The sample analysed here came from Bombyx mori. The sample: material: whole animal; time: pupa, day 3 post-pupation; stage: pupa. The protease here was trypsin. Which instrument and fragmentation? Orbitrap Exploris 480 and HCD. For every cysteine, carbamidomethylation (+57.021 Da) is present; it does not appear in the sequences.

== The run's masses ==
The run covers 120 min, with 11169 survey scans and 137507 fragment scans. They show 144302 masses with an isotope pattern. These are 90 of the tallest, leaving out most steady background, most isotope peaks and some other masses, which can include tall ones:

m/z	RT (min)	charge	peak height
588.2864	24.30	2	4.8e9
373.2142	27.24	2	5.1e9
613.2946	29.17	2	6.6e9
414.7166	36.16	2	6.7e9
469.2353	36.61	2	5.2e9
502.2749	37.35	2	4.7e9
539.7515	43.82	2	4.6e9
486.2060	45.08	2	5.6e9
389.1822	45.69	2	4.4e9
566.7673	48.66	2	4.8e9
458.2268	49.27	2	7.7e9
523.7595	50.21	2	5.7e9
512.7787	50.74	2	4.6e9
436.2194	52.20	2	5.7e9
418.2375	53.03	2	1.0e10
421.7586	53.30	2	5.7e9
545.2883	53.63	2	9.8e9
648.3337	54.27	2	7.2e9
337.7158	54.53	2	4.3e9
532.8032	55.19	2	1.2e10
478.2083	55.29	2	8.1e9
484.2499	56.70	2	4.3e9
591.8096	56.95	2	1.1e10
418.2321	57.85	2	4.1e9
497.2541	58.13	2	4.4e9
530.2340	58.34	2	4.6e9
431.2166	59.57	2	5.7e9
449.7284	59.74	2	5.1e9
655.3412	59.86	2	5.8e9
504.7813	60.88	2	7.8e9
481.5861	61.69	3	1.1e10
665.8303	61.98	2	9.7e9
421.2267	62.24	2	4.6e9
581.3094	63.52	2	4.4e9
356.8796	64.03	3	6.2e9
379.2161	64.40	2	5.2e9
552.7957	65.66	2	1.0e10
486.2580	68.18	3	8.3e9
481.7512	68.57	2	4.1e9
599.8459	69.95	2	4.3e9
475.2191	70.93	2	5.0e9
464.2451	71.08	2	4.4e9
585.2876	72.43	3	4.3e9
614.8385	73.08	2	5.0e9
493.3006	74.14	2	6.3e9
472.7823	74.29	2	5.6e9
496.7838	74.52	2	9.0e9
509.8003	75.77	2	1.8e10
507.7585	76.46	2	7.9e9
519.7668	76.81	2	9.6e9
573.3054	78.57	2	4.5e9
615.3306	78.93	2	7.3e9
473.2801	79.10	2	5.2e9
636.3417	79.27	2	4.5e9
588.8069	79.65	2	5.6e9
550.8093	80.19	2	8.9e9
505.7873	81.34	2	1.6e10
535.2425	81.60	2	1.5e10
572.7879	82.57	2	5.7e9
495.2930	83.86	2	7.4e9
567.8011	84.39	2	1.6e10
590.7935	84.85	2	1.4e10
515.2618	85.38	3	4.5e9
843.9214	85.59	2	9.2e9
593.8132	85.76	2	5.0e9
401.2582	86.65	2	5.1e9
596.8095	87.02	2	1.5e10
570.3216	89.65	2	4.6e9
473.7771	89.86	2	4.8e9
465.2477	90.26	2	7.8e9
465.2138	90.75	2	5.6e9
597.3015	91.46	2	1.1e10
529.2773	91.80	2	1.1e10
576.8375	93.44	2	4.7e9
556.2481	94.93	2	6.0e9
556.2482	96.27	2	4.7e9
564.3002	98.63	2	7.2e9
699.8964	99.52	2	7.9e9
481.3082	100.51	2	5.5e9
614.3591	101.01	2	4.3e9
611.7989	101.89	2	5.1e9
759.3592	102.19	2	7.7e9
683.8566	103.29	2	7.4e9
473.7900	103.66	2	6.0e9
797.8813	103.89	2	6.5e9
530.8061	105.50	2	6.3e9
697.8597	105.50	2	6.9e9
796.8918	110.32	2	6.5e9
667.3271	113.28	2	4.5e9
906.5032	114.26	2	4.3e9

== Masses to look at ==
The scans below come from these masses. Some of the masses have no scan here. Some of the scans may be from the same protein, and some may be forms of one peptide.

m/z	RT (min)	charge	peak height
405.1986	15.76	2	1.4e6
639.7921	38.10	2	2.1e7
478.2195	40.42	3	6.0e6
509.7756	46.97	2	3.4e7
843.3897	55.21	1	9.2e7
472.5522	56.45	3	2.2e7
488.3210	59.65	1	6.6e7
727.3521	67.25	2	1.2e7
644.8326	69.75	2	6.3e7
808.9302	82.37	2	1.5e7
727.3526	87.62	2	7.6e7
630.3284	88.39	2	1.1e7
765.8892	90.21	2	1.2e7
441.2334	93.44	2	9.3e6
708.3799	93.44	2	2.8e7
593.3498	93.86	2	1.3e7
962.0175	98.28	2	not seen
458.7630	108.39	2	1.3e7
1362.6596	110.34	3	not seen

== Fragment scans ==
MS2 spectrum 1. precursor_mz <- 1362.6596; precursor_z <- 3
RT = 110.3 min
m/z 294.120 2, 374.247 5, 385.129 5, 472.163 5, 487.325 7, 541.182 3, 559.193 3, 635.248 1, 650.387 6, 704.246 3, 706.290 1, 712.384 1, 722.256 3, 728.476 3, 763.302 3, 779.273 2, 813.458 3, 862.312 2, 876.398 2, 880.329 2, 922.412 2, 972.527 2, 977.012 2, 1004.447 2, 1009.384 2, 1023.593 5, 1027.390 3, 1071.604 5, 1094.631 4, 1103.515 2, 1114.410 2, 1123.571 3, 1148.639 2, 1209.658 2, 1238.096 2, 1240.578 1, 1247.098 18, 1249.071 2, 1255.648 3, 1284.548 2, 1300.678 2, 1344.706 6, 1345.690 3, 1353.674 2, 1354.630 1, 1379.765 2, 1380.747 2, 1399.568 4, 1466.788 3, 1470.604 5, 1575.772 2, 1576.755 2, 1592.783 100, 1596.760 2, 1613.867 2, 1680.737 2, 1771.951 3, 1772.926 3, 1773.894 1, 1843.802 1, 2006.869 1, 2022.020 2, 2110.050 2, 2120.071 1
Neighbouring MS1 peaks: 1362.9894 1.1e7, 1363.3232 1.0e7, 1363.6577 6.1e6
Fragment ions: none made
Proposed sequence: unknown

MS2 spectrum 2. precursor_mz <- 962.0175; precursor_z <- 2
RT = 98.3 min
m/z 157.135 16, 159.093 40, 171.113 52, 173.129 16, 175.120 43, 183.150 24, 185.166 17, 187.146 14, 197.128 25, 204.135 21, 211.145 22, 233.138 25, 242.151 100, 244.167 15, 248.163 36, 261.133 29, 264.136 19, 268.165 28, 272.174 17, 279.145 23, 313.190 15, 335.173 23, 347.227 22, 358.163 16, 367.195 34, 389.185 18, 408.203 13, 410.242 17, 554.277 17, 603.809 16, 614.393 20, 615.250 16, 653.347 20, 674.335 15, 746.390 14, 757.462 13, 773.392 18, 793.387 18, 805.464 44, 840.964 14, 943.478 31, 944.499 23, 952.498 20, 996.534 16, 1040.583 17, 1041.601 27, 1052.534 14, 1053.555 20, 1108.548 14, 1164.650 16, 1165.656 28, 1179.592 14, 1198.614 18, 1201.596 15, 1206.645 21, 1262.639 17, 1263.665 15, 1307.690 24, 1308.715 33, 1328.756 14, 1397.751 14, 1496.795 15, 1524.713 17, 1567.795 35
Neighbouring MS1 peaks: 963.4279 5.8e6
Fragment ions: none made
Proposed sequence: unknown

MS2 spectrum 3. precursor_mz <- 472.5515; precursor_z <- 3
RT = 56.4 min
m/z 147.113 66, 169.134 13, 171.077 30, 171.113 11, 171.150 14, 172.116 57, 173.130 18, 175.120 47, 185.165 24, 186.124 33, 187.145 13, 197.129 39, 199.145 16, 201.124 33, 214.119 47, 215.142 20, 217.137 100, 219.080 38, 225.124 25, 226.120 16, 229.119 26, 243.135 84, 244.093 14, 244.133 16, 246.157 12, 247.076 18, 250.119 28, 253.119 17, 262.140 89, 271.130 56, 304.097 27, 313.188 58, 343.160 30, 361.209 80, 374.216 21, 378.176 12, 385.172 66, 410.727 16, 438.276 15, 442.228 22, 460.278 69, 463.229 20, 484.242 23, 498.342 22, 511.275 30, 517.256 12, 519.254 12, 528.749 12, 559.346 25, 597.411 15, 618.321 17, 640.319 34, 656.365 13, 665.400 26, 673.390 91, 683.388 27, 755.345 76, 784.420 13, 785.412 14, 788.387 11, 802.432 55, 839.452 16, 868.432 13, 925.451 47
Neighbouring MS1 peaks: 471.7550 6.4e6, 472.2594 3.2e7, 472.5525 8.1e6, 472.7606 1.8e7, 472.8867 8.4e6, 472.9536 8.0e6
Fragment ions:
y1: 175.120
y2: 246.157
y3: 374.216
y4: 511.275
y5: 640.319
y6: 755.345
y6^2: 378.176
y7: 868.432
y8: 925.451
y8^2: 463.229
y9^2: 528.749
a2: 217.137
internal DMG: 304.097
Proposed sequence: MLDMGIDEHQAR - confident
From: E2 ubiquitin-conjugating enzyme (BmubcD4, Q8T0Z6)

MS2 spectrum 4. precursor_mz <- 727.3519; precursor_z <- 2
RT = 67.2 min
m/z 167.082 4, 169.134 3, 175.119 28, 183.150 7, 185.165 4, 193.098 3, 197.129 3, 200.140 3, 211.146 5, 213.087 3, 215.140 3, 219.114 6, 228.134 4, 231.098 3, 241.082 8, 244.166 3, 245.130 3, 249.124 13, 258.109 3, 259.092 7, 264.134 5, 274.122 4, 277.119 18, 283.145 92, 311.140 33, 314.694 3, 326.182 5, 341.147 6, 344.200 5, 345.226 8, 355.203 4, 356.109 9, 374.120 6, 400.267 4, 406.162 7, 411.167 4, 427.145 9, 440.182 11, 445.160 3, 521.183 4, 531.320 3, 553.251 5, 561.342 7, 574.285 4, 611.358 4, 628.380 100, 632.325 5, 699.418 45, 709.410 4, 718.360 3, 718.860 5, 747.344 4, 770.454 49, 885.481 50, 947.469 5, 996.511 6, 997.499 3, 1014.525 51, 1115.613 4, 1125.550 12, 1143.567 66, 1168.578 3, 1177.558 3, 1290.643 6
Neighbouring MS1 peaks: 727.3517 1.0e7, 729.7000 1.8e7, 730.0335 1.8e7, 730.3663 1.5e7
Fragment ions:
y1: 175.119
y3: 345.226
y6: 628.380
y6^2: 314.694
y7: 699.418
y8: 770.454
y9: 885.481
y10: 1014.525
y11: 1143.567
y12: 1290.643
b2: 311.140
b3: 440.182
y6-17: 611.358
y10-18: 996.511
y10-17: 997.499
y11-18: 1125.550
a2: 283.145
internal EE-28: 231.098
internal EE-18: 241.082
internal FE-28: 249.124
internal DAA: 258.109
internal EE: 259.092
internal FE: 277.119
internal EED-18: 356.109
internal EED: 374.120
internal FEE: 406.162
internal EEDA: 445.160
Proposed sequence: YFEEDAAPSVAVR - confident
From: Interferon-related developmental regulator 2 (A0A8R2M6I8)

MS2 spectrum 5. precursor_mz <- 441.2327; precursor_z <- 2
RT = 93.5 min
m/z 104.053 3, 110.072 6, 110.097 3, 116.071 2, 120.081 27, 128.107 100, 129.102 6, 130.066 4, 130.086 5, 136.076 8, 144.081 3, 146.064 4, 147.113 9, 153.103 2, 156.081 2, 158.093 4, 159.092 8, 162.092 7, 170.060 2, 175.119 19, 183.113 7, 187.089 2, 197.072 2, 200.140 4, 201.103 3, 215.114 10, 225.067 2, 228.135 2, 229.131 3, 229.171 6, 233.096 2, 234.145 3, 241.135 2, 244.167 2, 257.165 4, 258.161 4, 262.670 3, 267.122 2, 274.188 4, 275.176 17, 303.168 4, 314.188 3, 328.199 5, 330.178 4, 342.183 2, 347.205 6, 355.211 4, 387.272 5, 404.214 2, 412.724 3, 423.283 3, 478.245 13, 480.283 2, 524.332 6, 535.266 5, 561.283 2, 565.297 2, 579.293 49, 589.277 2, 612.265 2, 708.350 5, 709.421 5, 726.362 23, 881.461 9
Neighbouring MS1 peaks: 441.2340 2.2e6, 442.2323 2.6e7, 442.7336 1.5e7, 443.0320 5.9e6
Fragment ions:
y1: 175.119
y3: 347.205
y4: 478.245
y5: 579.293
y6: 726.362
b2: 303.168
b3: 404.214
y1-17: 158.093
y2-17: 229.131
y3-17: 330.178
y5-18: 561.283
y6-18: 708.350
a1: 128.107
a2: 275.176
precursor: 881.461
internal TM: 233.096
Imm-M: 104.053
Imm-F: 120.081
Proposed sequence: [+42.0106]-LFTMTAR - probable
From: E2 ubiquitin-conjugating enzyme (BmubcD4, Q8T0Z6)

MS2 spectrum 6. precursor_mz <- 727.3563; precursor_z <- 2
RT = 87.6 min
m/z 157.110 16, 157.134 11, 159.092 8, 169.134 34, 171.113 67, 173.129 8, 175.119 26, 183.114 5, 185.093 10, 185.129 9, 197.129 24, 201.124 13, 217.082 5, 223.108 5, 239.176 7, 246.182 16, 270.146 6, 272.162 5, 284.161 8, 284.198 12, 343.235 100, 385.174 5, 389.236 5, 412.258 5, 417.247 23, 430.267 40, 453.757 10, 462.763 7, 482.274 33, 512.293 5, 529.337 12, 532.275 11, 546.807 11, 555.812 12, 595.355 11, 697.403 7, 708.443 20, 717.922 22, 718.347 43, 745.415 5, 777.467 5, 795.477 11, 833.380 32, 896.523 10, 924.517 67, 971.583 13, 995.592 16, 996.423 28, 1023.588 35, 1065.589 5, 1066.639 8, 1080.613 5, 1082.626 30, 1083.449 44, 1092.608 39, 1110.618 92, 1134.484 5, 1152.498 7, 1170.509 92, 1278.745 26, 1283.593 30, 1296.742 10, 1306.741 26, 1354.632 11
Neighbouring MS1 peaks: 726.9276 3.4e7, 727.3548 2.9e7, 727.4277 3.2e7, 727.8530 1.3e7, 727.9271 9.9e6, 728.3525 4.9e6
Fragment ions:
y1: 175.119
y3: 417.247
y4: 532.275
y5: 718.347
y6: 833.380
y9: 1170.509
y10: 1283.593
y11: 1354.632
b2: 171.113
b3: 284.198
y1-18: 157.110
y9-18: 1152.498
internal ALS: 272.162
Imm-W: 159.092
Proposed sequence: VALSSYDWDLER - confident
From: E2 ubiquitin-conjugating enzyme (BmubcD4, Q8T0Z6)
Likely interfering peptide: RPIDLISEVSPVK [z=2] - y2 246.182, y3 343.235, y4 430.267, b4 482.274, y5 529.337, b5 595.355, b6 708.443, y7 745.415, b7 795.477, b8 924.517, y9 971.583, b9 1023.588, b10 1110.618, y12 1296.742, b12 1306.741

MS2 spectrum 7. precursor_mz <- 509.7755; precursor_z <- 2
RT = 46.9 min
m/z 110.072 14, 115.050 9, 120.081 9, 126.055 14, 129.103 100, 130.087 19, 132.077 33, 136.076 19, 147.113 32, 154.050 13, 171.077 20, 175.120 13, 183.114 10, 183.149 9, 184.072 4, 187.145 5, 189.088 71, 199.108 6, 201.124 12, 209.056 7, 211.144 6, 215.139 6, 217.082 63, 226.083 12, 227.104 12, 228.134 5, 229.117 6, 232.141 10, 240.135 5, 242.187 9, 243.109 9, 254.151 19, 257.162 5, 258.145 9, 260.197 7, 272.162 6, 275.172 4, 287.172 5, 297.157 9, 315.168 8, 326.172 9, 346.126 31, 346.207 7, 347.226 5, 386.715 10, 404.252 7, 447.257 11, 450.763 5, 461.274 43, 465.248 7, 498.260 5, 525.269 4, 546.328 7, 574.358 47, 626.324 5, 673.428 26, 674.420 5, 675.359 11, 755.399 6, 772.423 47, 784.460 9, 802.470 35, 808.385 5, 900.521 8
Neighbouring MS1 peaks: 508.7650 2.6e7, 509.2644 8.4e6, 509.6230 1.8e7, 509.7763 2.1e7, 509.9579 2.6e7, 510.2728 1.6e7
Fragment ions:
y1: 147.113
y2: 260.197
y3: 347.226
y4: 404.252
y5: 461.274
y6: 574.358
y7: 673.428
y8: 802.470
b2: 217.082
b3: 346.126
y1-18: 129.103
y1-17: 130.087
y2-18: 242.187
y8-18: 784.460
a2: 189.088
internal GG: 115.050
internal SI-18: 183.114
internal SI: 201.124
internal IGG: 228.134
internal GSI-18: 240.135
internal GSI: 258.145
internal IGGS: 315.168
Proposed sequence: SEEVIGGSIK - confident
From: E2 ubiquitin-conjugating enzyme (BmubcD4, Q8T0Z6)
Likely interfering peptide: NQGTLLKPEVTAQK [z=3] - b2 243.109, y2 275.172, y3 346.207, y4 447.257, y5 546.328, y7 772.423, y8 900.521

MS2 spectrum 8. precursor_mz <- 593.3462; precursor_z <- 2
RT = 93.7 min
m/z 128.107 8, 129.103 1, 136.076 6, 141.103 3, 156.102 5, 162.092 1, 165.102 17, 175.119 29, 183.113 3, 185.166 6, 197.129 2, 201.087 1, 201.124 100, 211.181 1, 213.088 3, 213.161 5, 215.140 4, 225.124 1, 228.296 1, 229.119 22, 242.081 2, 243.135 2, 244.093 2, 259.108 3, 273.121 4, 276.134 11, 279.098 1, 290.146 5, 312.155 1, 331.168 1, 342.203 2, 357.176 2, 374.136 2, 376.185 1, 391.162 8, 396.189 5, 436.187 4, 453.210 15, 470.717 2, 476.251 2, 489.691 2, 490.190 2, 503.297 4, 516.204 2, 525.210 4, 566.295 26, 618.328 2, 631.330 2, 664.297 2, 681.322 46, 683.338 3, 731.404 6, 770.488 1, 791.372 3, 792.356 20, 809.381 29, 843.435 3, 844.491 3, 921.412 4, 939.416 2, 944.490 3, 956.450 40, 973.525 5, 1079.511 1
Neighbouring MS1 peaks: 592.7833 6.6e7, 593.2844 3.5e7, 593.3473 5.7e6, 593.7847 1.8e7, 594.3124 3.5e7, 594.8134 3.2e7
Fragment ions:
y1: 175.119
y5: 503.297
y6: 618.328
y7: 731.404
y8: 844.491
y9: 973.525
b2: 213.161
b3: 342.203
a2: 185.166
Proposed sequence: VLEIIDGLSAR - probable
From: Interferon-related developmental regulator 2 (A0A8R2M6I8)
Likely interfering peptide: DIFQDIYDR [z=2] - b2 229.119, y2 290.146, b3 376.185, y3 453.210, y4 566.295, y5 681.322, y6 809.381, y7 956.450

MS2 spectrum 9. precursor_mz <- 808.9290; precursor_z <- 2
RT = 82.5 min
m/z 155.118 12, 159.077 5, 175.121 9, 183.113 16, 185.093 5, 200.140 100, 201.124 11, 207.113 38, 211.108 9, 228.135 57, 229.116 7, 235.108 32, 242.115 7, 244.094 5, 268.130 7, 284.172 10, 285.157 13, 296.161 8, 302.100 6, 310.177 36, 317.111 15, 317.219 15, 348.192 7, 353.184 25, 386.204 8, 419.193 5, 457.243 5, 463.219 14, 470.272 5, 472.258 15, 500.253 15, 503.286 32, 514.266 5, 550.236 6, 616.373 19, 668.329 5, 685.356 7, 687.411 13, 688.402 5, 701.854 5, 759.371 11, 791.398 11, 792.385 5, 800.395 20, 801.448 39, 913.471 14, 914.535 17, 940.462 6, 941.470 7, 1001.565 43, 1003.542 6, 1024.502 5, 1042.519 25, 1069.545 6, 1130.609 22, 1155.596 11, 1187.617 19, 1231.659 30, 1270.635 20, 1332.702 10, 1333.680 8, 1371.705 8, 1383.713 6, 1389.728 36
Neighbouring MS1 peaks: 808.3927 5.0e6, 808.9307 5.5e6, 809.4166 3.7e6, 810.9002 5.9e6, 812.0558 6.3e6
Fragment ions:
y3: 317.219
y5: 503.286
y6: 616.373
y7: 687.411
y8: 801.448
y9: 914.535
y10: 1001.565
y11: 1130.609
y12: 1231.659
y13: 1332.702
y14: 1389.728
b2: 228.135
b3: 285.157
b4: 386.204
y14-18: 1371.705
b2-17: 211.108
b3-17: 268.130
a2: 200.140
internal GT: 159.077
internal SI-18: 183.113
internal SI: 201.124
internal GEG: 244.094
Proposed sequence: NLGTTESINALGEGLK - confident
From: Deoxyhypusine hydroxylase (100188970, B5TJK7)

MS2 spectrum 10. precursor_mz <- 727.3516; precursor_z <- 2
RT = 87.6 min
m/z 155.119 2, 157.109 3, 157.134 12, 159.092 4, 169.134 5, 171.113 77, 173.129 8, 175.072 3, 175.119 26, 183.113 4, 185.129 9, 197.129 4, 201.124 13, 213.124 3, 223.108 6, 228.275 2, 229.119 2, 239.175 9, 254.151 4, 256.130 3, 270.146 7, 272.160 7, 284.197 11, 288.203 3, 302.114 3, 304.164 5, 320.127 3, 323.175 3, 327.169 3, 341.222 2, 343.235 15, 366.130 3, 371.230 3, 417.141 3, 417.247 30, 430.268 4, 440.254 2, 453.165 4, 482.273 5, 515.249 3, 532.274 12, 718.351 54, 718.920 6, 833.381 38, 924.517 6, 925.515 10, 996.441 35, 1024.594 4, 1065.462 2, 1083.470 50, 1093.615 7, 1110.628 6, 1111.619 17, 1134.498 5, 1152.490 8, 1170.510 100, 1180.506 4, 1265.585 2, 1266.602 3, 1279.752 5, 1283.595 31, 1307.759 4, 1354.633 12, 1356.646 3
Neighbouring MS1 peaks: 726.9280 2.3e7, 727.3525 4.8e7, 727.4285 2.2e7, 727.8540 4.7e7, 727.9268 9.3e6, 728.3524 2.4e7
The same precursor as scan 6 and at about the same time. Recurring here: scan 6's y1, y3, y4, y5, y6, y9, y10 and y11.
Fragment ions:
y1: 175.119
y2: 304.164
y3: 417.247
y4: 532.274
y5: 718.351
y6: 833.381
y7: 996.441
y8: 1083.470
y9: 1170.510
y10: 1283.595
y11: 1354.633
b2: 171.113
b3: 284.197
b4: 371.230
y1-18: 157.109
y4-17: 515.249
y8-18: 1065.462
y9-18: 1152.490
y10-18: 1265.585
b5-18: 440.254
internal AL-28: 157.134
internal LS-28: 173.129
internal SS: 175.072
internal LS-18: 183.113
internal AL: 185.129
internal LS: 201.124
internal DL: 229.119
internal ALS-18: 254.151
internal ALS: 272.160
internal DW: 302.114
internal SYD: 366.130
internal DWD: 417.141
internal SSYD: 453.165
Imm-W: 159.092
Proposed sequence: VALSSYDWDLER - confident
From: E2 ubiquitin-conjugating enzyme (BmubcD4, Q8T0Z6)
Likely interfering peptide: RPIDLISEVSPVK [z=2] - y3 343.235, y4 430.268, b4 482.273, b8 924.517

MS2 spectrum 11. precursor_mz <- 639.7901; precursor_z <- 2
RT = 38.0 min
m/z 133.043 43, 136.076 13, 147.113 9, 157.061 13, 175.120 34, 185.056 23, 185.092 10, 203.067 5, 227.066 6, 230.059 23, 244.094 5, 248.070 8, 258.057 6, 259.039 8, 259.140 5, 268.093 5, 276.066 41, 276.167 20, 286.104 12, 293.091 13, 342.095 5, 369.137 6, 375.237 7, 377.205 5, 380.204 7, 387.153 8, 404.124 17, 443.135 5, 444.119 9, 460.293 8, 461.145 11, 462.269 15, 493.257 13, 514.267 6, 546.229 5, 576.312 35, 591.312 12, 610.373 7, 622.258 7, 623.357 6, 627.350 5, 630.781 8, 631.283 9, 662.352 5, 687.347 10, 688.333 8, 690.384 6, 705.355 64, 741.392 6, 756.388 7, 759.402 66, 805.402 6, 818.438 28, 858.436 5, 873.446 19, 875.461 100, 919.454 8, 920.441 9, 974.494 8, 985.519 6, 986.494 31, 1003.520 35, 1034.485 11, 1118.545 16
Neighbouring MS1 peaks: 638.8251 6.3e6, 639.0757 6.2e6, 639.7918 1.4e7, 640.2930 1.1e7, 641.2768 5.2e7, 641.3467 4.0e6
Fragment ions:
y1: 175.120
y2: 276.167
y3: 375.237
y4: 462.269
y5: 576.312
y6: 705.355
y7: 818.438
y8: 875.461
y9: 1003.520
y10: 1118.545
b2: 276.066
b3: 404.124
b4: 461.145
y2-17: 259.140
y6-18: 687.347
y6-17: 688.333
y8-17: 858.436
y9-17: 986.494
y9-18^2: 493.257
b2-18: 258.057
b4-18: 443.135
b4-17: 444.119
a1: 133.043
a2: 248.070
precursor-18^2: 630.781
precursor-17^2: 631.283
internal DQ: 244.094
Proposed sequence: CDQGLENSVTR - confident
From: Chitin deacetylase 1 (732885, Q1HQA6)
Likely interfering peptide: DSTTNPSDATLR [z=2] - b2 203.067, y6 662.352, y7 759.402, y8 873.446, y9 974.494

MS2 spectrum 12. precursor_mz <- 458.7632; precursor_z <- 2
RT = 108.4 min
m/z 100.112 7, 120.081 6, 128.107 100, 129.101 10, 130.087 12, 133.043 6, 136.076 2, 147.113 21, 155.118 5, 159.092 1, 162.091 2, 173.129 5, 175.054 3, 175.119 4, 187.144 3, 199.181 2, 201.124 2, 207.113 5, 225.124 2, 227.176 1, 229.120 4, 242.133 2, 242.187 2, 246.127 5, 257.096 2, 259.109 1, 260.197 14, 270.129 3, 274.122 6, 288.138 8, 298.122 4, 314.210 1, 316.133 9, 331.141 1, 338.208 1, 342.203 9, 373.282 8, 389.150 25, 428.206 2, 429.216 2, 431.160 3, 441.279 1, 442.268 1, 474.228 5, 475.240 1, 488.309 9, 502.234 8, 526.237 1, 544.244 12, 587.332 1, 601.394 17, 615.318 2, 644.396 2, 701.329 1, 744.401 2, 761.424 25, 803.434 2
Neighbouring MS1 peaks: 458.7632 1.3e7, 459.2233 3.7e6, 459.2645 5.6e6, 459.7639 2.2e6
Fragment ions:
y1: 147.113
y2: 260.197
y3: 373.282
y4: 488.309
y5: 601.394
y6: 761.424
b2: 316.133
b3: 429.216
b4: 544.244
y1-18: 129.101
y1-17: 130.087
y2-18: 242.187
y6-17: 744.401
b2-18: 298.122
b4-18: 526.237
a1: 128.107
a2: 288.138
internal IL-28: 199.181
internal LD-28: 201.124
internal IL: 227.176
internal LD: 229.120
internal CL-28: 246.127
internal CL: 274.122
internal LDI: 342.203
internal CLD: 389.150
internal CLDI: 502.234
Imm-C(cam): 133.043
Proposed sequence: [+42.0106]-ICLDILK - probable
From: E2 ubiquitin-conjugating enzyme (BmubcD4, Q8T0Z6)

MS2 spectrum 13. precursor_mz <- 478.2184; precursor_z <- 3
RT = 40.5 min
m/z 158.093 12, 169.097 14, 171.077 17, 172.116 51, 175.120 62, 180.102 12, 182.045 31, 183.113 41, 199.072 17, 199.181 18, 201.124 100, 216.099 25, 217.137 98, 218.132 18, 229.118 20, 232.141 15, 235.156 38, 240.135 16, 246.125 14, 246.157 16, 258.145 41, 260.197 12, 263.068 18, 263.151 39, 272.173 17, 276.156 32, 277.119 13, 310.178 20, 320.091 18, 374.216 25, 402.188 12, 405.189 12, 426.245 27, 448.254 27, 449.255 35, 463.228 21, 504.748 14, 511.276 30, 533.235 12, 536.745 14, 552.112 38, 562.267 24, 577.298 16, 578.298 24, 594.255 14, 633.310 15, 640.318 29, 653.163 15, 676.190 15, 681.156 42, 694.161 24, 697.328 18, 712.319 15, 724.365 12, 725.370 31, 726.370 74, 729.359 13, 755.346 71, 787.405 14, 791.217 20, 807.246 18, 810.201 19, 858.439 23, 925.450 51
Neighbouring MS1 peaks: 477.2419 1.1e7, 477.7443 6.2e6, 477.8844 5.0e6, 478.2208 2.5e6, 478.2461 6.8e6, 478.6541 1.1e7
Fragment ions:
y1: 175.120
y2: 246.157
y3: 374.216
y4: 511.276
y5: 640.318
y6: 755.346
y8: 925.450
y8^2: 463.228
y9^2: 536.745
y10^2: 594.255
y1-17: 158.093
y9-64^2: 504.748
a2: 217.137
internal DM[+15.9949]G: 320.091
Proposed sequence: MLDM[+15.9949]GIDEHQAR with an M+1 precursor - confident
From: E2 ubiquitin-conjugating enzyme (BmubcD4, Q8T0Z6)

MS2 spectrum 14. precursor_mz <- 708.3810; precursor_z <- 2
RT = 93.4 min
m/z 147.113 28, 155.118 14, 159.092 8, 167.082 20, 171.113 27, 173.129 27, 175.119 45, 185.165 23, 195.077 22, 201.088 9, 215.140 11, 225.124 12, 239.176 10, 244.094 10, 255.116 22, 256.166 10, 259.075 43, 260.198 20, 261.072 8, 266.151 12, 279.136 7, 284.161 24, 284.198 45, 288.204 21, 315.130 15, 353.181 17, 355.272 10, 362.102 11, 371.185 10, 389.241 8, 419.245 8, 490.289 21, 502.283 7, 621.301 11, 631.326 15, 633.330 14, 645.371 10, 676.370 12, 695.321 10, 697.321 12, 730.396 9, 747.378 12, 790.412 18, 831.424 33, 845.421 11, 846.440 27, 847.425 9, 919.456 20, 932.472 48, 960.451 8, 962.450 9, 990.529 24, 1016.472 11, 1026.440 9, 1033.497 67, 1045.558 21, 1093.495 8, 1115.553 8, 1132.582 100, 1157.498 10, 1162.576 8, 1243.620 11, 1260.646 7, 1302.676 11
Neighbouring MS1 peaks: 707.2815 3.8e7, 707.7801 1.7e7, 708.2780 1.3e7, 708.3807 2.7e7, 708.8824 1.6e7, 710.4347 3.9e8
Fragment ions:
y1: 147.113
y2: 260.198
y3: 389.241
y4: 490.289
y5: 676.370
y6: 790.412
y7: 919.456
y8: 1033.497
y11: 1302.676
b2: 171.113
b3: 284.198
y8-17: 1016.472
Imm-W: 159.092
Proposed sequence: LGLVNENWTELK - confident
From: E2 ubiquitin-conjugating enzyme (BmubcD4, Q8T0Z6)

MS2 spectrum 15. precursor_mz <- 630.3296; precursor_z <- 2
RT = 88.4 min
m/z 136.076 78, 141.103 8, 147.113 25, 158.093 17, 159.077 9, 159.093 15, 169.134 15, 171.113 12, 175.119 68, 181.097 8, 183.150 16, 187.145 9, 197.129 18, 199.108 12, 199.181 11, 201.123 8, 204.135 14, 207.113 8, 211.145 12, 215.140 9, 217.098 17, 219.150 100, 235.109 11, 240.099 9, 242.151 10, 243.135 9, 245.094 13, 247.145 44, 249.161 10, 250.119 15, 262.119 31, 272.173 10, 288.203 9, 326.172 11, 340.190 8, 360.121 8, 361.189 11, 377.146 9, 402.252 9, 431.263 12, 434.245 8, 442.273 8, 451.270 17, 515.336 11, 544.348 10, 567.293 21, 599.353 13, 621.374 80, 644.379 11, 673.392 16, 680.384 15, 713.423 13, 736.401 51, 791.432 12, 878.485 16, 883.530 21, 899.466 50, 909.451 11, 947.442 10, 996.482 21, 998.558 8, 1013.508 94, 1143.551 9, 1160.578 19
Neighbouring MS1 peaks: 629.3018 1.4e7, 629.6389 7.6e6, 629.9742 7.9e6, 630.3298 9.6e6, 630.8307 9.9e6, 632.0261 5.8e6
Fragment ions:
y1: 175.119
y2: 288.203
y3: 451.270
y5: 621.374
y6: 736.401
y7: 899.466
y8: 1013.508
y9: 1160.578
b2: 247.145
b3: 361.189
y1-17: 158.093
y3-17: 434.245
y8-17: 996.482
y9-17: 1143.551
a2: 219.150
internal GI: 171.113
internal FN: 262.119
Imm-Y: 136.076
Proposed sequence: VFNYDGIYLR - probable
From: Brain tumor protein (101743927, A0A8R2DJZ8)

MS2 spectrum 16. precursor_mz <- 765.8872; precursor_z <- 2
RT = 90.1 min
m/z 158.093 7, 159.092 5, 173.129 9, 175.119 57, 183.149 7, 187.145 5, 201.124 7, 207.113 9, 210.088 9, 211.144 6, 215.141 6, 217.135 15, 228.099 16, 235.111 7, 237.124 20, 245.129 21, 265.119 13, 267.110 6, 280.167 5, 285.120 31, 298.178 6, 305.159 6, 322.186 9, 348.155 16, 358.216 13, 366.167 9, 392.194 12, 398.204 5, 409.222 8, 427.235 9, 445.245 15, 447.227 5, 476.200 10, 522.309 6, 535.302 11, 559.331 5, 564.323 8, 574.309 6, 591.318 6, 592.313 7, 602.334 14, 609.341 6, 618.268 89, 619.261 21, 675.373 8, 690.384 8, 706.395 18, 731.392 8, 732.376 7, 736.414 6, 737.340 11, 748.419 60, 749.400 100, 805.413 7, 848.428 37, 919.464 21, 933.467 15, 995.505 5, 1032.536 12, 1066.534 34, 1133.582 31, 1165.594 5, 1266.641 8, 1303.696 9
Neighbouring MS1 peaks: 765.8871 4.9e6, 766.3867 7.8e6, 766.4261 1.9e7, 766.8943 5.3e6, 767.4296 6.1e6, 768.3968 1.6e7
Fragment ions:
y1: 175.119
y5: 535.302
y8: 848.428
y9: 919.464
y10: 1066.534
y11: 1165.594
y12: 1266.641
b2: 265.119
b3: 366.167
y1-17: 158.093
b3-18: 348.155
b4-18: 447.227
a2: 237.124
Proposed sequence: TYTVFAPTDAAFAR - probable
From: FAS1 domain-containing protein (A0A8R2AP46)

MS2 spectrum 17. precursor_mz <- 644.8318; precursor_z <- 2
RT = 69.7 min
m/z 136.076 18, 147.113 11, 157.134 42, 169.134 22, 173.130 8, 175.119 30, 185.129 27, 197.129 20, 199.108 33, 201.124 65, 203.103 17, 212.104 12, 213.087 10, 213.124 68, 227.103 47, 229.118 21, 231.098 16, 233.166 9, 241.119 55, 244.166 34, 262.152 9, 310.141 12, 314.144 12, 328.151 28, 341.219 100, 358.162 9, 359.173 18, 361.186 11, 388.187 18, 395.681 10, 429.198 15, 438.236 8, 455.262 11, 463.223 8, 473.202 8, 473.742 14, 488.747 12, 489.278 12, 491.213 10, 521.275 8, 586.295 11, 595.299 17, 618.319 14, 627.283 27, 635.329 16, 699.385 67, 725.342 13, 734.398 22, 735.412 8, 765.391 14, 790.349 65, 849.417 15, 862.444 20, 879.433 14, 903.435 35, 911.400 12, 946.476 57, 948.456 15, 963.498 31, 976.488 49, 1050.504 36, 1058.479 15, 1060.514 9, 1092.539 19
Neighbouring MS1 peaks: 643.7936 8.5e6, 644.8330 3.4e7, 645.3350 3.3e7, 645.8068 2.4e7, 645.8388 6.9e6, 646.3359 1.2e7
Fragment ions:
y1: 147.113
y2: 244.166
y3: 341.219
y4: 455.262
y6: 699.385
y7: 862.444
y8: 963.498
y9: 1092.539
y10^2: 595.299
b2: 197.129
b8: 948.456
y4-17: 438.236
y8-17: 946.476
y8-17^2: 473.742
y10-18^2: 586.295
a2: 169.134
internal PET-18: 310.141
internal PET: 328.151
internal PFN: 359.173
internal PETY: 491.213
Imm-Y: 136.076
Proposed sequence: VPETYPFNPPK - confident
From: E2 ubiquitin-conjugating enzyme (BmubcD4, Q8T0Z6)

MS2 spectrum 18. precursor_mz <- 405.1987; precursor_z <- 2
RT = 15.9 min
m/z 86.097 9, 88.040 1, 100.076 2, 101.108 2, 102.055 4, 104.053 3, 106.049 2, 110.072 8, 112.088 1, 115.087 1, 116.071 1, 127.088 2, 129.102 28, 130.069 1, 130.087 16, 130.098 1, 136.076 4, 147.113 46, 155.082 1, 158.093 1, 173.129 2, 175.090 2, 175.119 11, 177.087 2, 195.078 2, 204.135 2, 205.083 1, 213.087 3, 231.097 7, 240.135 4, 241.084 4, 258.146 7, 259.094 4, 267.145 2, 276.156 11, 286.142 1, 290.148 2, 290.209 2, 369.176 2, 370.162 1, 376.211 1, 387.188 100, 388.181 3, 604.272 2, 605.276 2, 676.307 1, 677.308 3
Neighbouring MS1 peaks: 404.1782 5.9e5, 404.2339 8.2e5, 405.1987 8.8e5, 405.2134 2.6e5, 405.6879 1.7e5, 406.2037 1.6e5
Fragment ions: none made
Proposed sequence: no confident match

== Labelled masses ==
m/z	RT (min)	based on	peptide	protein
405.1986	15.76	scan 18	unknown	-
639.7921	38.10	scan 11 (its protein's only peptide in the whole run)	CDQGLENSVTR	Chitin deacetylase 1 (Q1HQA6) (rests on one peptide)
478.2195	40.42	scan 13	MLDM[+15.9949]GIDEHQAR with an M+1 precursor	BmubcD4
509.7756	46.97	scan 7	SEEVIGGSIK	BmubcD4
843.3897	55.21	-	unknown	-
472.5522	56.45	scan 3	MLDMGIDEHQAR	BmubcD4
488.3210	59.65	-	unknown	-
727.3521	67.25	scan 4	YFEEDAAPSVAVR	Interferon-related developmental regulator 2 (A0A8R2M6I8)
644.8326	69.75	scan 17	VPETYPFNPPK	BmubcD4
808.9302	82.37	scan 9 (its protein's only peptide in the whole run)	NLGTTESINALGEGLK	Deoxyhypusine hydroxylase (B5TJK7) (rests on one peptide)
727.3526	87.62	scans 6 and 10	VALSSYDWDLER	BmubcD4
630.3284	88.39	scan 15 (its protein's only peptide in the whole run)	VFNYDGIYLR	Brain tumor protein (A0A8R2DJZ8) (rests on one peptide)
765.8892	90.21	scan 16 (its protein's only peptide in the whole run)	TYTVFAPTDAAFAR	FAS1 domain-containing protein (A0A8R2AP46) (rests on one peptide)
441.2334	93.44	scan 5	[+42.0106]-LFTMTAR	BmubcD4
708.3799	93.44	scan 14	LGLVNENWTELK	BmubcD4
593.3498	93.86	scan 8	VLEIIDGLSAR	Interferon-related developmental regulator 2 (A0A8R2M6I8)
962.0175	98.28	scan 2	unknown	-
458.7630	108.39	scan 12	[+42.0106]-ICLDILK	BmubcD4
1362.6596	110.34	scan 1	unknown	-

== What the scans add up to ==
- Scans 3, 5, 6, 7, 10, 12, 13, 14 and 17: 7 peptides of E2 ubiquitin-conjugating enzyme (BmubcD4, Q8T0Z6). These scans cover residues 19-40, 62-72, 91-97, 140-146 and 169-192 of its 199 residues.
- Scans 4 and 8: 2 peptides of Interferon-related developmental regulator 2 (A0A8R2M6I8). These scans cover residues 62-72 and 322-334 of its 425 residues.